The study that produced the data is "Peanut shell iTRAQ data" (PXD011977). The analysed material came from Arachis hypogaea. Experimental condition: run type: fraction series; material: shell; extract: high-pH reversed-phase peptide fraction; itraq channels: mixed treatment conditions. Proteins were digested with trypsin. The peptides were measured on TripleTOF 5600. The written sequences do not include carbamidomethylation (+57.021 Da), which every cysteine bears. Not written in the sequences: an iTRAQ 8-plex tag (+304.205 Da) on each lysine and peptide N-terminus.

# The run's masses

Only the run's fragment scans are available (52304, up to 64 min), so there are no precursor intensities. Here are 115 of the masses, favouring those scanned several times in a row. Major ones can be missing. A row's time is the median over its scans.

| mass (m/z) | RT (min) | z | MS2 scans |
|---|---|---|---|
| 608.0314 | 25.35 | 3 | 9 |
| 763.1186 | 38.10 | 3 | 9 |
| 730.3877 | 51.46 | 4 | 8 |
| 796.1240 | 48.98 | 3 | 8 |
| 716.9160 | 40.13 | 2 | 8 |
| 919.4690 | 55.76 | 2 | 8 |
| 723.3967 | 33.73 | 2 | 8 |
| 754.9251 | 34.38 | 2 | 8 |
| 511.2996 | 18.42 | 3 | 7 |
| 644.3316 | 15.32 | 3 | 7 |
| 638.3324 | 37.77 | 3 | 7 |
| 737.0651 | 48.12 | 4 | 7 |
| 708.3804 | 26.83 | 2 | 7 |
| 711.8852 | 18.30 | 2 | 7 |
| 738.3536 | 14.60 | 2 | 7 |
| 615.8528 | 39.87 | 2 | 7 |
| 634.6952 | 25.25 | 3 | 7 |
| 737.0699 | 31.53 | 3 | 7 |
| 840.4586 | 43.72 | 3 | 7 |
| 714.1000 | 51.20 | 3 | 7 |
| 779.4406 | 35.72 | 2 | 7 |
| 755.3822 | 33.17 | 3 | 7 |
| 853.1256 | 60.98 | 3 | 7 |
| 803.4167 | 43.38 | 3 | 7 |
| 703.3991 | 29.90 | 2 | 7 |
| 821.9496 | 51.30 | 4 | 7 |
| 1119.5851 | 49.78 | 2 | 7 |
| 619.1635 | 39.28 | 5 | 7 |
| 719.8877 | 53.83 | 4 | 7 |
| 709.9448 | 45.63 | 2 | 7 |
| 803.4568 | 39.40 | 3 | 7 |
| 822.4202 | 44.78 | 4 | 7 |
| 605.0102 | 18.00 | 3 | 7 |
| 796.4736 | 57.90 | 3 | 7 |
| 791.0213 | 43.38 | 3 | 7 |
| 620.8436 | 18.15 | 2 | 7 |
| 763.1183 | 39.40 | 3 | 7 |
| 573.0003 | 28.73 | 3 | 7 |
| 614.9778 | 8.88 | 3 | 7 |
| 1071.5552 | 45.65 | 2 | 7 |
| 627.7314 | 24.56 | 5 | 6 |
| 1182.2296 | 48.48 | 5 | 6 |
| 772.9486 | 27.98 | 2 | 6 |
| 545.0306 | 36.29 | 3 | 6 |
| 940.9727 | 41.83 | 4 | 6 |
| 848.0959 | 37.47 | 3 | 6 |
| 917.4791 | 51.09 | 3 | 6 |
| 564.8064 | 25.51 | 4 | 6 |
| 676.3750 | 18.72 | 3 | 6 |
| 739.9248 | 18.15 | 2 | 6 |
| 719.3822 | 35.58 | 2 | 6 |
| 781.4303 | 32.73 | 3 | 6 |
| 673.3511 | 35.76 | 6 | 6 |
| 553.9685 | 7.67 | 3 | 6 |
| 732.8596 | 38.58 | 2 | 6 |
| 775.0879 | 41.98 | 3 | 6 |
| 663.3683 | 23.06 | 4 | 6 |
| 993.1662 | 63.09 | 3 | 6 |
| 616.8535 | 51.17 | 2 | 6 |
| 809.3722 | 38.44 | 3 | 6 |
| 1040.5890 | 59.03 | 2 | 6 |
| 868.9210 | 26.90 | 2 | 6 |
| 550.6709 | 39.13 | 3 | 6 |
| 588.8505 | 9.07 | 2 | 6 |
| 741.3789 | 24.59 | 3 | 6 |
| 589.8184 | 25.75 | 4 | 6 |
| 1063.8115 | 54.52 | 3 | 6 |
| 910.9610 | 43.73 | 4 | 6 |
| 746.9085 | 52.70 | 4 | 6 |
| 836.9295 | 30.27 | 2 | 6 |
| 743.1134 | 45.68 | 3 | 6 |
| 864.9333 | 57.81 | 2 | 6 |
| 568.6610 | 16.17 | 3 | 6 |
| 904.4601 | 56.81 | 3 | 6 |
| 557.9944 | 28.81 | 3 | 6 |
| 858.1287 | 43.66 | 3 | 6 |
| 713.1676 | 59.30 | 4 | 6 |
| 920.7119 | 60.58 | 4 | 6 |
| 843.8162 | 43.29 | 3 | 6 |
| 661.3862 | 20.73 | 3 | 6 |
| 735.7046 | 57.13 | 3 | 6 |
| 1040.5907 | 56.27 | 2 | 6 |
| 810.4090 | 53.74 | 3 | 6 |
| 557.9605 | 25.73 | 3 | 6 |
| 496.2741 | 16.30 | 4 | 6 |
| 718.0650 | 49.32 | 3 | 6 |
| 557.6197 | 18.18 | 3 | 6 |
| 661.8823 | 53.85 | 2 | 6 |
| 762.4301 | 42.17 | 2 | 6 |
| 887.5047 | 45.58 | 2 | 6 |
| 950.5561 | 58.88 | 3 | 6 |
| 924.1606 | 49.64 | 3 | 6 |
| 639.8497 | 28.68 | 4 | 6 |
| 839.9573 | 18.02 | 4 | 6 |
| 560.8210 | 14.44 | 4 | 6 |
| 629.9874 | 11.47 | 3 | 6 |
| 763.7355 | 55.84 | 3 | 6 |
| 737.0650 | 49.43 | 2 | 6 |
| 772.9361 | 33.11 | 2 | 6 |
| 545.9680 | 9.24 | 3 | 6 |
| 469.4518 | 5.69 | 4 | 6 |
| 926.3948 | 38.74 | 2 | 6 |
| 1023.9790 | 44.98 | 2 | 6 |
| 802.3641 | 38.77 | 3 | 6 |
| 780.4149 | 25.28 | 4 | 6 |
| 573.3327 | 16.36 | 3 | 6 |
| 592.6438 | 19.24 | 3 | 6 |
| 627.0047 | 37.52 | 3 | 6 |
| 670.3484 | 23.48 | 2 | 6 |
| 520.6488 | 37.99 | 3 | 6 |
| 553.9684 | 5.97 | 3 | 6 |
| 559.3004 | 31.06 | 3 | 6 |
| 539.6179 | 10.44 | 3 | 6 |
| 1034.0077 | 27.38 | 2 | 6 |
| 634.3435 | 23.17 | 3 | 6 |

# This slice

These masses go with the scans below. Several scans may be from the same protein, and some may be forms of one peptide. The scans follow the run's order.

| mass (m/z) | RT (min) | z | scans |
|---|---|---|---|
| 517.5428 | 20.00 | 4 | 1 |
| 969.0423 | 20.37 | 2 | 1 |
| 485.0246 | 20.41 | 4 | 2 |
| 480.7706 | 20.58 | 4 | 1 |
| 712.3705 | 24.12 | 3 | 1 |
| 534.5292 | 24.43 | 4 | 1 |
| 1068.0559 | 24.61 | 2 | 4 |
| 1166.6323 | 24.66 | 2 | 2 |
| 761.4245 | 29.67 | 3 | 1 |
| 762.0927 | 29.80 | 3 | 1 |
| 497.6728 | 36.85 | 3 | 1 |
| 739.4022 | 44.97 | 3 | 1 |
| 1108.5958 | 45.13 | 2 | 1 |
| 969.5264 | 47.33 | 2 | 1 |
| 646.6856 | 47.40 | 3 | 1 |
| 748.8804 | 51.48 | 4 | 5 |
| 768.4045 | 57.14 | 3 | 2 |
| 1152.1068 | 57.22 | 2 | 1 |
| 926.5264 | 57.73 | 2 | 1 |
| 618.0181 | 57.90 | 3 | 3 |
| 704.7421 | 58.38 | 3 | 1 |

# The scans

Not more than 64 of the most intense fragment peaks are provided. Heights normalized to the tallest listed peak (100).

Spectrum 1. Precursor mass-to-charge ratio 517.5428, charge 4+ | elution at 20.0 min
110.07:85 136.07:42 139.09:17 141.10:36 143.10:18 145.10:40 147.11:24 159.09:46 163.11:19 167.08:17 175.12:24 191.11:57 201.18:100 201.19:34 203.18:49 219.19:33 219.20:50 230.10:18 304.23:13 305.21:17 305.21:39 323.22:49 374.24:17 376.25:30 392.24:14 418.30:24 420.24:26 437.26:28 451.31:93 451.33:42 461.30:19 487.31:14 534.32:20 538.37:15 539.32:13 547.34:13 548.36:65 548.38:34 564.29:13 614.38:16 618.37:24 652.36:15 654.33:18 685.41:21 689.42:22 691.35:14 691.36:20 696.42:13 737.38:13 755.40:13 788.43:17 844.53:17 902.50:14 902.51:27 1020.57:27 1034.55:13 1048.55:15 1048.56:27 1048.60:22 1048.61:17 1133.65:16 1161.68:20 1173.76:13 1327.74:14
Proposed sequence: DRDPLFLPCTPK [probable]
Peak annotations:
* 451.31 = y1+
* 548.38 = y2+
* 420.24 = b1+
* 691.36 = b3+
* 788.43 = b4+
* 1048.56 = b6+
* 1161.68 = b7+
* 392.24 = a1+
* 1020.57 = a6+
* 1133.65 = a7+
* 305.21 = intact tag

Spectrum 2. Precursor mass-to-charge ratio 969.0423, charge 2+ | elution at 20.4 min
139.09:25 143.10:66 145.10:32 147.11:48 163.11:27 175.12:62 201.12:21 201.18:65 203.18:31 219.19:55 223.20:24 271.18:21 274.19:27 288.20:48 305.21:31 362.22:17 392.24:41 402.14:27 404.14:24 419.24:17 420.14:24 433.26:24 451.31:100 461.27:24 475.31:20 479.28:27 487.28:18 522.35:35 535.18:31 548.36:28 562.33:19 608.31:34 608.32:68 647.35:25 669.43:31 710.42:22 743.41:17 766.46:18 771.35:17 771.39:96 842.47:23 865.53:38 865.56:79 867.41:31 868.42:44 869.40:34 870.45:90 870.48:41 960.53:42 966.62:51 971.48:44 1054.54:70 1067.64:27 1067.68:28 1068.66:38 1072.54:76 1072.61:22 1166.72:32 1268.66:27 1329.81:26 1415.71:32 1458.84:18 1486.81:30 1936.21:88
Proposed sequence: SSEYVTTPVFAK [confident]
Peak annotations:
* 451.31 = y1+
* 522.35 = y2+
* 669.43 = y3+
* 865.53 = y5+
* 1067.64 = y7+
* 1166.72 = y8+
* 1458.84 = y10+
* 392.24 = b1+
* 479.28 = b2+
* 608.32 = b3+
* 771.39 = b4+
* 870.45 = b5+
* 1072.54 = b7+
* 1268.66 = b9+
* 1415.71 = b10+
* 461.27 = b2-H2O+
* 1054.54 = b7-H2O+
* 960.53 = prec-NH3++
* 305.21 = intact tag

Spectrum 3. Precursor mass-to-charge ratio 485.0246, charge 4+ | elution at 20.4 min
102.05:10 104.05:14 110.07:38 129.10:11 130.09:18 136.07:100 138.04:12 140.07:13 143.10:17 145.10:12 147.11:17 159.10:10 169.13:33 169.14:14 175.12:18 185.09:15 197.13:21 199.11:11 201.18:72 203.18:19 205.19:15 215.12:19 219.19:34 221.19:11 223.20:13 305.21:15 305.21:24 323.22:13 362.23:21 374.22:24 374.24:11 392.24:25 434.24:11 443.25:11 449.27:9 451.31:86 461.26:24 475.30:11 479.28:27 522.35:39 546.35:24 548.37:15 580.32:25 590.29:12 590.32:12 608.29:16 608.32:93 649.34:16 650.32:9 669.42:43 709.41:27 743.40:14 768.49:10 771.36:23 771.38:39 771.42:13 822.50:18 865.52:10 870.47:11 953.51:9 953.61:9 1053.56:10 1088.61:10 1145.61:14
The same neutral mass as scan 2, at another charge and at about the same time. The peaks in common include scan 2's b1+, b2+, b3+, b4+, b5+, y1+, y2+ and y3+.
Proposed sequence: SSEYVTTPVFAK [confident]
Peak annotations:
* 451.31 = y1+
* 522.35 = y2+
* 669.42 = y3+
* 768.49 = y4+
* 392.24 = b1+
* 479.28 = b2+
* 608.32 = b3+
* 771.38 = b4+
* 870.47 = b5+
* 461.26 = b2-H2O+
* 590.32 = b3-H2O+
* 953.51 = b6-H2O+
* 580.32 = a3+
* 102.05 = Imm-E
* 136.07 = Imm-Y

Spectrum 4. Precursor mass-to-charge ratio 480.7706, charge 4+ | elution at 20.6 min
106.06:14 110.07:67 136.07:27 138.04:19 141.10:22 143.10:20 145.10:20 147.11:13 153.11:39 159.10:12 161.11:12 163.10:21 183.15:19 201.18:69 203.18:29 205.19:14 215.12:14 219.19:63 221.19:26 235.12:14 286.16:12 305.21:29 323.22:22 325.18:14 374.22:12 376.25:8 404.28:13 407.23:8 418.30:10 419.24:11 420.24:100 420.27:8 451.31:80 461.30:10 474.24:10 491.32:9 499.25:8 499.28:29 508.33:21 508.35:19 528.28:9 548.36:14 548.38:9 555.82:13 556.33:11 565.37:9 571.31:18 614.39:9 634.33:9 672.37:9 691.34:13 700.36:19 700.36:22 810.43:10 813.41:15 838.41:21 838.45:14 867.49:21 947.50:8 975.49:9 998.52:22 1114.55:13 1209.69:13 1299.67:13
Proposed sequence: DVDGFHPLNIGK [confident]
Peak annotations:
* 451.31 = y1+
* 508.33 = y2+
* 420.24 = b1+
* 634.33 = b3+
* 691.34 = b4+
* 838.41 = b5+
* 975.49 = b6+
* 1299.67 = b9+
* 491.32 = a2+
* 810.43 = a5+
* 110.07 = Imm-H
* 305.21 = intact tag

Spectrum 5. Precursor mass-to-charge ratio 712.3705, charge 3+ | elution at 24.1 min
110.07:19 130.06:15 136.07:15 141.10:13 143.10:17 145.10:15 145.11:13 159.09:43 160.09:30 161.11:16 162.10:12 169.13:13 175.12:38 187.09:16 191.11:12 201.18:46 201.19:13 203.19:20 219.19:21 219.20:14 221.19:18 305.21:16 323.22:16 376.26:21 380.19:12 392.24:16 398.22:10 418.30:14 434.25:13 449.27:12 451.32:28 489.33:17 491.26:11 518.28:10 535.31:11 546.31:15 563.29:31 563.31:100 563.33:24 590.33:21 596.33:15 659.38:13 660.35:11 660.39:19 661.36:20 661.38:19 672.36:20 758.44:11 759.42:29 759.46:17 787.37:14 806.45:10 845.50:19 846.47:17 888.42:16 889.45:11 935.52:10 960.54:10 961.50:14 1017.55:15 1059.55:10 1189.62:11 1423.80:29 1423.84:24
Proposed sequence: ADVACLTIVTDGGSAGPAR [probable]
Peak annotations:
* 175.12 = y1+
* 787.37 = y9+
* 888.42 = y10+
* 376.26 = b1+
* 661.38 = b4+
* 1017.55 = b7-H2O+
* 305.21 = intact tag

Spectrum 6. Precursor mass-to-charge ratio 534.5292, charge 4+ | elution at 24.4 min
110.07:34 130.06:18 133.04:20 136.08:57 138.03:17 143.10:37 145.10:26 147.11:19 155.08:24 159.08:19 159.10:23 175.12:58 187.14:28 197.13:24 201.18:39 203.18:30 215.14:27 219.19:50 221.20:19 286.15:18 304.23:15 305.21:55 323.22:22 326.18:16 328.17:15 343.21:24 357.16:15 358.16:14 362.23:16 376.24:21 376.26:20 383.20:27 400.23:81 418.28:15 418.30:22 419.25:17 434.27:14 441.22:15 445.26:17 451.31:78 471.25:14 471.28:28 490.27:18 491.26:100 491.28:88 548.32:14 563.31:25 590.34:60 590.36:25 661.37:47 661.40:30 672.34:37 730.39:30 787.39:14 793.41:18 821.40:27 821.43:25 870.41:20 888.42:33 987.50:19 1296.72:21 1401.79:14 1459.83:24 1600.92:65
Proposed sequence: ADVACLTIVTDGGSAGPAR [confident]
Peak annotations:
* 175.12 = y1+
* 343.21 = y3+
* 400.23 = y4+
* 471.28 = y5+
* 672.34 = y8+
* 888.42 = y10+
* 987.50 = y11+
* 376.24 = b1+
* 491.28 = b2+
* 590.34 = b3+
* 821.40 = b5+
* 326.18 = y3-NH3+
* 383.20 = y4-NH3+
* 870.41 = y10-H2O+
* 793.41 = a5+
* 133.04 = Imm-C(cam)

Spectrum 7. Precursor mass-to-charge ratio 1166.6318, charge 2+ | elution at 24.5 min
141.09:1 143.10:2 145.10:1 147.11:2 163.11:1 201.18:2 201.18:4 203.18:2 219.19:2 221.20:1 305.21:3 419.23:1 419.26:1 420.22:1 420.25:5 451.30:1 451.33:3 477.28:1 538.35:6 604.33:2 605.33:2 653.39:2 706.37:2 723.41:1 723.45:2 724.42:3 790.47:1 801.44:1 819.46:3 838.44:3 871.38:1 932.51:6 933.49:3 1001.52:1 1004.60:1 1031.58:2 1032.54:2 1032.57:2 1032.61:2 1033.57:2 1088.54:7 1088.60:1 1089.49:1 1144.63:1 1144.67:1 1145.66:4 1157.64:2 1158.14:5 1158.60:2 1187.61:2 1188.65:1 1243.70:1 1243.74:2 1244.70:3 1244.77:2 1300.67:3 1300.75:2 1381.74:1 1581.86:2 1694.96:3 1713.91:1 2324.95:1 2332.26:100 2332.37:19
Proposed sequence: DGQTLNVLVSYDANSK [likely]
Peak annotations:
* 451.33 = y1+
* 538.35 = y2+
* 838.44 = y5+
* 1001.52 = y6+
* 1088.54 = y7+
* 1187.61 = y8+
* 420.25 = b1+
* 605.33 = b3+
* 706.37 = b4+
* 819.46 = b5+
* 933.49 = b6+
* 1032.57 = b7+
* 1145.66 = b8+
* 1244.70 = b9+
* 1381.74 = y10-H2O+
* 801.44 = b5-H2O+
* 1157.64 = prec-H2O++
* 1158.14 = prec-NH3++
* 2332.26 = prec+
* 1033.57 = b7+ isotope

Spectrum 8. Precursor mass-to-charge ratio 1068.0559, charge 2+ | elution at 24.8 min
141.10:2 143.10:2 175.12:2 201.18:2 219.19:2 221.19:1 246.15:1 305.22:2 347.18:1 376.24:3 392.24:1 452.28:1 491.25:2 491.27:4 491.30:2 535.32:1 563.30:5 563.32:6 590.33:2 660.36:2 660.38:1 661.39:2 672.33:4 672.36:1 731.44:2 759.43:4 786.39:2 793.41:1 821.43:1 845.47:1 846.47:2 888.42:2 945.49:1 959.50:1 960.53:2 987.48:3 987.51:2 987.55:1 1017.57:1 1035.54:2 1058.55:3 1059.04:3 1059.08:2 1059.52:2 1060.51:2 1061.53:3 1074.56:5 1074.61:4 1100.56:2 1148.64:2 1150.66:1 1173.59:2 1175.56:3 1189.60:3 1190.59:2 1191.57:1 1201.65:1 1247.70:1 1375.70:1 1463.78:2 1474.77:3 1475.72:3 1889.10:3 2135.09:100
The same neutral mass as scan 5, in a different charge state. The peaks in common include scan 5's b4+, y1+ and y10+.
Proposed sequence: ADVACLTIVTDGGSAGPAR [probable]
Peak annotations:
* 175.12 = y1+
* 672.33 = y8+
* 888.42 = y10+
* 987.48 = y11+
* 1100.56 = y12+
* 491.27 = b2+
* 661.39 = b4+
* 821.43 = b5+
* 1035.54 = b7+
* 1148.64 = b8+
* 1247.70 = b9+
* 1463.78 = b11+
* 1059.04 = prec-H2O++
* 1059.52 = prec-NH3++
* 305.22 = intact tag

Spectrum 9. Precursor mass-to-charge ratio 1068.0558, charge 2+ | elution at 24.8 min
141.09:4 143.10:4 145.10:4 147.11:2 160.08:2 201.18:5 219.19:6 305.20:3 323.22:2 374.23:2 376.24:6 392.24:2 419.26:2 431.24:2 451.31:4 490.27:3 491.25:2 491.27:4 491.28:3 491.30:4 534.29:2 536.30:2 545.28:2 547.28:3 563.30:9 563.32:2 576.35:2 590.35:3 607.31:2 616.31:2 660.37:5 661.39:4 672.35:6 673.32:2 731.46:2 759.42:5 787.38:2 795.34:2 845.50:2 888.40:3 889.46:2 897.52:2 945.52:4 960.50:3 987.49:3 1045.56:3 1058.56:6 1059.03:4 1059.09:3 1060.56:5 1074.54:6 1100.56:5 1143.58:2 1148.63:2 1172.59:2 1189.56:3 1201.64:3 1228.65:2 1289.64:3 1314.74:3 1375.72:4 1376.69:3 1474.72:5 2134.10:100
The same precursor as scan 8 and at about the same time. Recurring here: that scan's b2+, b4+, b8+, y11+ and y12+.
Proposed sequence: ADVACLTIVTDGGSAGPAR [probable]
Peak annotations:
* 672.35 = y8+
* 787.38 = y9+
* 888.40 = y10+
* 987.49 = y11+
* 1100.56 = y12+
* 1474.72 = y15+
* 491.28 = b2+
* 590.35 = b3+
* 661.39 = b4+
* 1148.63 = b8+

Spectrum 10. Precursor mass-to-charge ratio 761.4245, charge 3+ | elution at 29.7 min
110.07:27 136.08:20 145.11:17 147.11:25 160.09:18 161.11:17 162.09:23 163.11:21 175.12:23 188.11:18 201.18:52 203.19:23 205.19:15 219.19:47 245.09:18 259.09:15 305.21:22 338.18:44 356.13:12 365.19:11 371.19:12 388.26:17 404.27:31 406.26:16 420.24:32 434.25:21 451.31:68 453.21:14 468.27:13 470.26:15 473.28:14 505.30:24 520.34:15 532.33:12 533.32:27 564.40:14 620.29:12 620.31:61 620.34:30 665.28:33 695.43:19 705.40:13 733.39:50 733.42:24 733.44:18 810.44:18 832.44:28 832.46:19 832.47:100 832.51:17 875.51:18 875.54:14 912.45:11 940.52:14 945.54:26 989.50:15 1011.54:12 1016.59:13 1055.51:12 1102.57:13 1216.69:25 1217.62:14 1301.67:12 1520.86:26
Proposed sequence: EADIVIAAAGQPM(+15.99)MIK [probable]
Peak annotations:
* 451.31 = y1+
* 564.40 = y2+
* 695.43 = y3+
* 470.26 = y5++
* 434.25 = b1+
* 620.31 = b3+
* 733.39 = b4+
* 832.47 = b5+
* 945.54 = b6+
* 1016.59 = b7+
* 406.26 = a1+
* 705.40 = a4+
* 305.21 = intact tag

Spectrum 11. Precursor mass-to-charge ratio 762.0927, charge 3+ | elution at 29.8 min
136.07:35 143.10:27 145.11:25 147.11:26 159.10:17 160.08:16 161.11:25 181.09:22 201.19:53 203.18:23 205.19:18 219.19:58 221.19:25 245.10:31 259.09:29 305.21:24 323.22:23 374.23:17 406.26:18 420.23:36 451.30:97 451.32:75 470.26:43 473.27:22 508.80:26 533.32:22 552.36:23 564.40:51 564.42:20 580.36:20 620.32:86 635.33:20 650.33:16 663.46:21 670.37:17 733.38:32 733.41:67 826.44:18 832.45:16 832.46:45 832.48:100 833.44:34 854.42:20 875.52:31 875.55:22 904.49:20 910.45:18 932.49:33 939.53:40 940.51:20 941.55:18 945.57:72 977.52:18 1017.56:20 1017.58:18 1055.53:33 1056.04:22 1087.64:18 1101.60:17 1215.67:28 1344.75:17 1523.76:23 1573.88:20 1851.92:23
Proposed sequence: EADIVIAAAGQPM(+15.99)MIK at M+2 [possible] or EADIVIAAAGQPMM(+15.99)IK at M+2 [possible]
Same sequence; the site is what is uncertain.
Peak annotations (first sequence):
* 451.32 = y1+
* 564.40 = y2+
* 939.53 = y5+
* 470.26 = y5++
* 620.32 = b3+
* 733.41 = b4+
* 832.46 = b5+
* 945.57 = b6+
* 1087.64 = b8+
* 1215.67 = b10+
* 406.26 = a1+

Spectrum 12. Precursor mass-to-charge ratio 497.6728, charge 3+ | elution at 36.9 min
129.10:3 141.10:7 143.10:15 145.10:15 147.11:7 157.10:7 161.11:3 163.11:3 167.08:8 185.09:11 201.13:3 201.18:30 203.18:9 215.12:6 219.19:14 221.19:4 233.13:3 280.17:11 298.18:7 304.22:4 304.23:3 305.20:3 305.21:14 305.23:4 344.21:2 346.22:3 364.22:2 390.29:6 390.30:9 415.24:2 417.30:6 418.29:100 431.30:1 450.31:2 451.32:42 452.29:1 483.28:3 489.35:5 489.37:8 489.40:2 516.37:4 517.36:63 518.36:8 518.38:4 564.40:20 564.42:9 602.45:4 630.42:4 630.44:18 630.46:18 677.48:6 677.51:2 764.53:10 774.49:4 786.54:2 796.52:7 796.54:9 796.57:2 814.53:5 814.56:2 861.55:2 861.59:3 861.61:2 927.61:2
Proposed sequence: LVLPSLLK [confident]
Peak annotations:
* 451.32 = y1+
* 564.40 = y2+
* 677.48 = y3+
* 764.53 = y4+
* 861.55 = y5+
* 431.30 = y5++
* 418.29 = b1+
* 517.36 = b2+
* 630.44 = b3+
* 814.53 = b5+
* 927.61 = b6+
* 796.52 = b5-H2O+
* 390.30 = a1+
* 489.37 = a2+
* 602.45 = a3+
* 157.10 = int. PS-CO
* 167.08 = int. PS-H2O
* 185.09 = int. PS
* 305.21 = intact tag

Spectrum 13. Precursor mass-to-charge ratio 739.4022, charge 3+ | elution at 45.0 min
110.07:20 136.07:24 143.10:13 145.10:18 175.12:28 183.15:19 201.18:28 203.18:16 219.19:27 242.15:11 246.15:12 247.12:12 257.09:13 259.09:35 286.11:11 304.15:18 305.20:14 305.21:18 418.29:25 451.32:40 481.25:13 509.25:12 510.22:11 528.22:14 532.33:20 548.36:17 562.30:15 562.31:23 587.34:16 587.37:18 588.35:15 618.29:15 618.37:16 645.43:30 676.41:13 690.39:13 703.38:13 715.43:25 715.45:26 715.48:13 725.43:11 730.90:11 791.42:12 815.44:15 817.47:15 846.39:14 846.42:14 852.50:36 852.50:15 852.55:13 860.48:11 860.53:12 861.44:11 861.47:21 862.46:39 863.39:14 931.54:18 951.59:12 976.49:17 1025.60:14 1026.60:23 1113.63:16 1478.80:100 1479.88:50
Proposed sequence: NLLLQLNQELDQDEAR [possible]
Peak annotations:
* 175.12 = y1+
* 618.29 = y5+
* 846.39 = y7+
* 532.33 = b2+
* 645.43 = b3+
* 305.21 = intact tag

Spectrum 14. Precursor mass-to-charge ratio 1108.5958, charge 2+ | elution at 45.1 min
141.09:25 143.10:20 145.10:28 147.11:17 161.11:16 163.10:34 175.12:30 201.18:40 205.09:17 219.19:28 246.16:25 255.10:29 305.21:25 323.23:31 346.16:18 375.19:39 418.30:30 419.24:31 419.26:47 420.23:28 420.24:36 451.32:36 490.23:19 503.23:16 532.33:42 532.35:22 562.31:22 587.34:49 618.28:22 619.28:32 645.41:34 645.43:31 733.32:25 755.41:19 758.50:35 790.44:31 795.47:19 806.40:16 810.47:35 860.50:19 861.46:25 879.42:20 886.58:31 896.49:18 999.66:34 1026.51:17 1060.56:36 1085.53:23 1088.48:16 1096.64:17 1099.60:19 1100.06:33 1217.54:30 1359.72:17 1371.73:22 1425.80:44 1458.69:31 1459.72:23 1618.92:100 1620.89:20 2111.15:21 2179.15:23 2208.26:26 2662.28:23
Proposed sequence: NLLLQLNQELDQDEAR [confident]
Peak annotations:
* 175.12 = y1+
* 246.16 = y2+
* 375.19 = y3+
* 490.23 = y4+
* 618.28 = y5+
* 733.32 = y6+
* 1217.54 = y10+
* 1458.69 = y12+
* 419.26 = b1+
* 532.33 = b2+
* 645.43 = b3+
* 758.50 = b4+
* 886.58 = b5+
* 999.66 = b6+
* 1099.60 = prec-H2O++
* 1100.06 = prec-NH3++
* 305.21 = intact tag

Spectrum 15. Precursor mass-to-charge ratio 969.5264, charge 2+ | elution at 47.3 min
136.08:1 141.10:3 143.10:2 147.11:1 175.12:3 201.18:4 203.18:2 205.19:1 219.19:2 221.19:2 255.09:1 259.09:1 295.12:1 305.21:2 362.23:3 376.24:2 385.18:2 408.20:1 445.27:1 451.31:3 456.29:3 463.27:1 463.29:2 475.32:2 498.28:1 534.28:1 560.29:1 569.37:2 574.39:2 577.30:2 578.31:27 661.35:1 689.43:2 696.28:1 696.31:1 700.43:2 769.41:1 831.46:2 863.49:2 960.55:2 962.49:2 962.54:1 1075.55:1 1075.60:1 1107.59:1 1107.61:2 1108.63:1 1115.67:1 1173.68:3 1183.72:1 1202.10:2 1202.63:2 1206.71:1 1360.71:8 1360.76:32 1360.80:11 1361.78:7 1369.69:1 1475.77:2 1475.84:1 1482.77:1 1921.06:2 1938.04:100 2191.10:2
Proposed sequence: GTDPGVMIYMLPLAR [confident]
Peak annotations:
* 175.12 = y1+
* 456.29 = y4+
* 569.37 = y5+
* 700.43 = y6+
* 863.49 = y7+
* 1107.61 = y9+
* 1360.76 = y12+
* 1475.77 = y13+
* 362.23 = b1+
* 463.29 = b2+
* 578.31 = b3+
* 831.46 = b6+
* 962.49 = b7+
* 1075.60 = b8+
* 1369.69 = b10+
* 1482.77 = b11+
* 445.27 = b2-H2O+
* 560.29 = b3-H2O+
* 1938.04 = prec+
* 408.20 = int. MIY
* 136.08 = Imm-Y

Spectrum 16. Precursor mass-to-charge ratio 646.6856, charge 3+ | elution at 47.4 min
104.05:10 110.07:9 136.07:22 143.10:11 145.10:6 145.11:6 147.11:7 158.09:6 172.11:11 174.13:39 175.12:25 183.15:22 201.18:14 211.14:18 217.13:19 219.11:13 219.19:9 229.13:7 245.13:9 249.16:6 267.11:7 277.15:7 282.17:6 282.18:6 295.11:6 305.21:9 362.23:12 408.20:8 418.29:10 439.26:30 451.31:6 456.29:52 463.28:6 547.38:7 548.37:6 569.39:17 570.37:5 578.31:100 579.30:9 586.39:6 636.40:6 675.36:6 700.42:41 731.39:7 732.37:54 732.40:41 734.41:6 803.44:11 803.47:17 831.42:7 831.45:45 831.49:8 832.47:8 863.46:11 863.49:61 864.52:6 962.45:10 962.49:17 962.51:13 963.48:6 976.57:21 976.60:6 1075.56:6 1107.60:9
Same neutral mass as scan 15, at another charge and at about the same time. Recurring here: that scan's b3+, b6+, b7+, y1+, y4+, y6+, y7+ and y9+.
Proposed sequence: GTDPGVMIYMLPLAR [confident]
Peak annotations:
* 175.12 = y1+
* 456.29 = y4+
* 569.39 = y5+
* 700.42 = y6+
* 863.49 = y7+
* 976.57 = y8+
* 1107.60 = y9+
* 362.23 = b1+
* 463.28 = b2+
* 578.31 = b3+
* 675.36 = b4+
* 732.37 = b5+
* 831.45 = b6+
* 962.49 = b7+
* 1075.56 = b8+
* 158.09 = y1-NH3+
* 229.13 = y2-NH3+
* 439.26 = y4-NH3+
* 183.15 = int. LP-CO
* 211.14 = int. LP
* 245.13 = int. MI
* 249.16 = int. IY-CO
* 277.15 = int. IY
* 295.11 = int. YM
* 104.05 = Imm-M
* 136.07 = Imm-Y
* 305.21 = intact tag

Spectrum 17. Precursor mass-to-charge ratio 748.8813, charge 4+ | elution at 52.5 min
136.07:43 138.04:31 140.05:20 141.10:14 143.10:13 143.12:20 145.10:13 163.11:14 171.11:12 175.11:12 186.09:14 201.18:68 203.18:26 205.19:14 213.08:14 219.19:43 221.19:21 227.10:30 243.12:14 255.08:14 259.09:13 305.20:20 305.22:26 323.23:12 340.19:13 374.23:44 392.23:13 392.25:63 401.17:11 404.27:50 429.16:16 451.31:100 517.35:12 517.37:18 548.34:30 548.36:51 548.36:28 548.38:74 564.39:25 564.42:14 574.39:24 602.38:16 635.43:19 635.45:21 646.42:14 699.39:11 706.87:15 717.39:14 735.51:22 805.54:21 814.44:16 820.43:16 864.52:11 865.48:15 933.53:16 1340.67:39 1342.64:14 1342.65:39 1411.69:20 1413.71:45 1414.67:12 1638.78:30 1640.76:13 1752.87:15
Proposed sequence: no confident match

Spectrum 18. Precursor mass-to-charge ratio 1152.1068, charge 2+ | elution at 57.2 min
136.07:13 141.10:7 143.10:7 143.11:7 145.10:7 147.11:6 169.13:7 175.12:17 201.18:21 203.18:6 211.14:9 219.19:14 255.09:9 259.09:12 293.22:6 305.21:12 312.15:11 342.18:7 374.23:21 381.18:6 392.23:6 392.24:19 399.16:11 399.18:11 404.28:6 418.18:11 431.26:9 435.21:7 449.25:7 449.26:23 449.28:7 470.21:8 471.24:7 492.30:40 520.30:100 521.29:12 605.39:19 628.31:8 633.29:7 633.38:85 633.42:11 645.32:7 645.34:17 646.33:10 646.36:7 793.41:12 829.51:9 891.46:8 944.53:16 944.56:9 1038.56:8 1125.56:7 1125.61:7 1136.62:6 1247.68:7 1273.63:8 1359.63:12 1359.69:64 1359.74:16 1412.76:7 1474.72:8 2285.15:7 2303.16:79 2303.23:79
Proposed sequence: SGALPVDSFSFVFPIMER [confident]
Peak annotations:
* 175.12 = y1+
* 645.34 = y5+
* 891.46 = y7+
* 1038.56 = y8+
* 1125.56 = y9+
* 1359.69 = y11+
* 1474.72 = y12+
* 392.24 = b1+
* 449.26 = b2+
* 520.30 = b3+
* 633.38 = b4+
* 829.51 = b6+
* 944.53 = b7+
* 1412.76 = b11+
* 418.18 = y3-NH3+
* 628.31 = y5-NH3+
* 431.26 = b2-H2O+
* 1247.68 = b10-H2O+
* 492.30 = a3+
* 605.39 = a4+
* 211.14 = int. LP
* 312.15 = int. PVD
* 342.18 = int. PIM
* 305.21 = intact tag

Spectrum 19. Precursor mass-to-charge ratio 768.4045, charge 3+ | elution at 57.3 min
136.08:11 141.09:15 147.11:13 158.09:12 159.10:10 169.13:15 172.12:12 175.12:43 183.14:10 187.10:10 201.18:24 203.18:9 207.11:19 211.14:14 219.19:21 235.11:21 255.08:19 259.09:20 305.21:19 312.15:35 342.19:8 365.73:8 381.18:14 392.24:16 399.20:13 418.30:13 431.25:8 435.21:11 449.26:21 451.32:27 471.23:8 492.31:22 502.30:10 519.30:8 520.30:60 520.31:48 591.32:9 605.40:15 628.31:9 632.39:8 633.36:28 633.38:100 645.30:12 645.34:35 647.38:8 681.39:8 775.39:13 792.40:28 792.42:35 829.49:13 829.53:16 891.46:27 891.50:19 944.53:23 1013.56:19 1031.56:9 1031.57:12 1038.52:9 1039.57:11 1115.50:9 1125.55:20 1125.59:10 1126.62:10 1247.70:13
The same neutral mass as scan 18, in a different charge state and at about the same time. Recurring here: that scan's b2+, b3+, b4+, b6+, b7+, y1+, y5+ and y7+.
Proposed sequence: SGALPVDSFSFVFPIMER [confident]
Peak annotations:
* 175.12 = y1+
* 435.21 = y3+
* 645.34 = y5+
* 792.40 = y6+
* 891.46 = y7+
* 1038.52 = y8+
* 1125.59 = y9+
* 392.24 = b1+
* 449.26 = b2+
* 520.30 = b3+
* 633.38 = b4+
* 829.49 = b6+
* 944.53 = b7+
* 1031.57 = b8+
* 158.09 = y1-NH3+
* 628.31 = y5-NH3+
* 775.39 = y6-NH3+
* 431.25 = b2-H2O+
* 502.30 = b3-H2O+
* 1013.56 = b8-H2O+
* 492.31 = a3+
* 312.15 = int. PVD
* 471.23 = int. PIME

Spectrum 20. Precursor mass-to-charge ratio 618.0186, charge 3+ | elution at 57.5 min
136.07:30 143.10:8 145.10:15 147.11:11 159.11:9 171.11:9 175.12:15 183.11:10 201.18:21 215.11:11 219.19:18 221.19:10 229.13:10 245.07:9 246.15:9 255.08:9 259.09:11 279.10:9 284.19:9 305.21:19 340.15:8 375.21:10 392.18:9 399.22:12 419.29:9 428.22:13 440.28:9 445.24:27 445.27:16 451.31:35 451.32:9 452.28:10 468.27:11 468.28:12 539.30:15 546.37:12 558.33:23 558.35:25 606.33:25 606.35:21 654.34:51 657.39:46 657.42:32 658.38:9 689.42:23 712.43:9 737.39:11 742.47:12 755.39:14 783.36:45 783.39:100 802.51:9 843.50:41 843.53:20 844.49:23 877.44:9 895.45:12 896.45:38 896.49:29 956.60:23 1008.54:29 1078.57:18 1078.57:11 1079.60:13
Proposed sequence: YADEILSVVLAQAR [confident]
Peak annotations:
* 175.12 = y1+
* 558.33 = y5+
* 657.39 = y6+
* 843.50 = y8+
* 956.60 = y9+
* 468.28 = b1+
* 654.34 = b3+
* 783.39 = b4+
* 896.45 = b5+
* 229.13 = y2-NH3+
* 428.22 = y4-NH3+
* 1078.57 = b7-H2O+
* 440.28 = a1+
* 284.19 = int. VLA
* 136.07 = Imm-Y

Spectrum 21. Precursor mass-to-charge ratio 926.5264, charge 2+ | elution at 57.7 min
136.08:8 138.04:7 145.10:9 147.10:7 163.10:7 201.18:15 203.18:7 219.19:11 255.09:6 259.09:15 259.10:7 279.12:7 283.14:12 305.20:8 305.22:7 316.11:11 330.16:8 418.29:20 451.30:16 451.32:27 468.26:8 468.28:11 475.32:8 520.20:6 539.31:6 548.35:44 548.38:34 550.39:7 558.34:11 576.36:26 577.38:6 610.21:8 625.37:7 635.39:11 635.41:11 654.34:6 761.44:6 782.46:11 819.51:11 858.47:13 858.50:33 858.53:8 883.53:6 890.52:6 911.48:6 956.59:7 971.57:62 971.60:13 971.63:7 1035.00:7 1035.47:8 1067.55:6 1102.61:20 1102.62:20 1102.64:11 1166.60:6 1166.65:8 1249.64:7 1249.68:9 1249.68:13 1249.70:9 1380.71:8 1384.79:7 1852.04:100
The same neutral mass as scan 20, at another charge and at about the same time. Recurring here: that scan's b1+, b3+ and y9+.
Proposed sequence: YADEILSVVLAQAR [probable]
Peak annotations:
* 558.34 = y5+
* 956.59 = y9+
* 1384.79 = y13+
* 468.28 = b1+
* 539.31 = b2+
* 654.34 = b3+
* 136.08 = Imm-Y

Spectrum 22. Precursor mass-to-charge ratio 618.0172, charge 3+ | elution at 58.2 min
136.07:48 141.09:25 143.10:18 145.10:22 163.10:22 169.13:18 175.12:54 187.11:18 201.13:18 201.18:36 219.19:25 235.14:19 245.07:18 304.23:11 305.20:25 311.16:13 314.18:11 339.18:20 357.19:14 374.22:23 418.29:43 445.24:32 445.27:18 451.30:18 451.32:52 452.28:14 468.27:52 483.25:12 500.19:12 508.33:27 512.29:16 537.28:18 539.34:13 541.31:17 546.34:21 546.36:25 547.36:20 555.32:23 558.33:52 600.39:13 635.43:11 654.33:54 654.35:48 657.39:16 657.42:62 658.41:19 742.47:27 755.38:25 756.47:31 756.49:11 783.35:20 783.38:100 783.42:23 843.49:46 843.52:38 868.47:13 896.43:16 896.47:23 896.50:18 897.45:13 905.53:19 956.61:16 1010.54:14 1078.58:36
The same precursor as scan 20. The peaks in common include that scan's b1+, b3+, b4+, y1+, y5+, y6+ and y8+.
Proposed sequence: YADEILSVVLAQAR [confident]
Peak annotations:
* 175.12 = y1+
* 374.22 = y3+
* 445.24 = y4+
* 558.33 = y5+
* 657.39 = y6+
* 756.47 = y7+
* 843.49 = y8+
* 468.27 = b1+
* 654.33 = b3+
* 783.38 = b4+
* 896.47 = b5+
* 357.19 = y3-NH3+
* 541.31 = y5-NH3+
* 1078.58 = b7-H2O+
* 755.38 = a4+
* 136.07 = Imm-Y

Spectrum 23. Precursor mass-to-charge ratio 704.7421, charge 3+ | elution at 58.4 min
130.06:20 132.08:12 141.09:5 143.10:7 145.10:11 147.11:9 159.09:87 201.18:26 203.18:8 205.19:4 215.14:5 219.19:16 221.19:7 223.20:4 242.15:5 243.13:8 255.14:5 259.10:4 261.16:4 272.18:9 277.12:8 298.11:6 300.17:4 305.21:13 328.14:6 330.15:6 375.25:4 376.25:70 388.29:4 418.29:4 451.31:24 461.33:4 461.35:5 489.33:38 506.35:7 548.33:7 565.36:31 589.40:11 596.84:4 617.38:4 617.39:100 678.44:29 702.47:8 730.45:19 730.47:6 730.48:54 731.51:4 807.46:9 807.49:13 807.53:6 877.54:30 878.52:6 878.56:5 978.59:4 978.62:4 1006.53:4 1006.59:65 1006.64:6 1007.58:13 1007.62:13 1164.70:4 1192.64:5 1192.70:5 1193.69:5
Proposed sequence: ALQLFEWLELNK [confident]
Peak annotations:
* 451.31 = y1+
* 565.36 = y2+
* 678.44 = y3+
* 807.49 = y4+
* 376.25 = b1+
* 489.33 = b2+
* 617.39 = b3+
* 730.47 = b4+
* 877.54 = b5+
* 1006.59 = b6+
* 548.33 = y2-NH3+
* 589.40 = a3+
* 978.59 = a6+
* 215.14 = int. LE-CO
* 242.15 = int. LQ
* 243.13 = int. LE
* 300.17 = int. WL
* 159.09 = Imm-W
* 305.21 = intact tag

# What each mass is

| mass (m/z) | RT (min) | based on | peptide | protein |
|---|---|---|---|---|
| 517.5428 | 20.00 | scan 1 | DRDPLFLPCTPK | Uncharacterized protein (A0A444YI88) |
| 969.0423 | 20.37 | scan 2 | SSEYVTTPVFAK | Peptidase A1 domain-containing protein (A0A445CRD5) |
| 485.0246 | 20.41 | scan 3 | SSEYVTTPVFAK | Peptidase A1 domain-containing protein (A0A445CRD5) |
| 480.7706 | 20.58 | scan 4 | DVDGFHPLNIGK | Uncharacterized protein (A0A444YI88) |
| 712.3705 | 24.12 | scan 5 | ADVACLTIVTDGGSAGPAR | Peptidase A1 domain-containing protein (A0A445CRD5) |
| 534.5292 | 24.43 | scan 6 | ADVACLTIVTDGGSAGPAR | Peptidase A1 domain-containing protein (A0A445CRD5) |
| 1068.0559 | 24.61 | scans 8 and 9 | ADVACLTIVTDGGSAGPAR | Peptidase A1 domain-containing protein (A0A445CRD5) |
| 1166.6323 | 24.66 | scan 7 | DGQTLNVLVSYDANSK (uncertain) | - |
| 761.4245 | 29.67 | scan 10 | EADIVIAAAGQPM(+15.99)MIK | Uncharacterized protein (A0A444YI88) |
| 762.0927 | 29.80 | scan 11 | EADIVIAAAGQPM(+15.99)MIK at M+2 (site uncertain) | Uncharacterized protein (A0A444YI88) |
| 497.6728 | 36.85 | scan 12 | LVLPSLLK | TOG domain-containing protein (A0A445CP60) |
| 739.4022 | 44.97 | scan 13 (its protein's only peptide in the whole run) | NLLLQLNQELDQDEAR (uncertain) | RRM domain-containing protein (A0A445DVF2), if the peptide is right (rests on one peptide) |
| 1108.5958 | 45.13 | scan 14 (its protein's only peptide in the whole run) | NLLLQLNQELDQDEAR | RRM domain-containing protein (A0A445DVF2) (rests on one peptide) |
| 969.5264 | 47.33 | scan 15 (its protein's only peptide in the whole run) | GTDPGVMIYMLPLAR | Alpha-L-arabinofuranosidase B arabinose-binding domain-containing protein (A0A445A9K8) (rests on one peptide) |
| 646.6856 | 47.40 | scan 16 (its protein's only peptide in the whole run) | GTDPGVMIYMLPLAR | Alpha-L-arabinofuranosidase B arabinose-binding domain-containing protein (A0A445A9K8) (rests on one peptide) |
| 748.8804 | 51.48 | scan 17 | unassigned | - |
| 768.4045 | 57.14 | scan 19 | SGALPVDSFSFVFPIMER | TOG domain-containing protein (A0A445CP60) |
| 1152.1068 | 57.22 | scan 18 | SGALPVDSFSFVFPIMER | TOG domain-containing protein (A0A445CP60) |
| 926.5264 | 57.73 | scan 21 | YADEILSVVLAQAR | TOG domain-containing protein (A0A445CP60) |
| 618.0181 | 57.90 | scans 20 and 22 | YADEILSVVLAQAR | TOG domain-containing protein (A0A445CP60) |
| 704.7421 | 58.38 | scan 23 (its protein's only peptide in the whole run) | ALQLFEWLELNK | Pentacotripeptide-repeat region of PRORP domain-containing protein (A0A445EDI2) (rests on one peptide) |

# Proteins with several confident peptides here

- Scans 1, 4, 10 and 11: 3 peptides of Uncharacterized protein (Ahy_B06g080530, A0A444YI88). These scans cover residues 186-197, 202-213 and 304-319 of its 395 residues.
- Scans 2, 3, 5, 6, 8 and 9: 2 peptides of Peptidase A1 domain-containing protein (Ahy_A06g028668, A0A445CRD5). These scans cover residues 73-84 and 416-434 of its 472 residues.
- Scans 12, 18, 19, 20, 21 and 22: 3 peptides of TOG domain-containing protein (Ahy_A06g027591, A0A445CP60). These scans cover residues 285-298, 1007-1024 and 1491-1498 of its 2713 residues.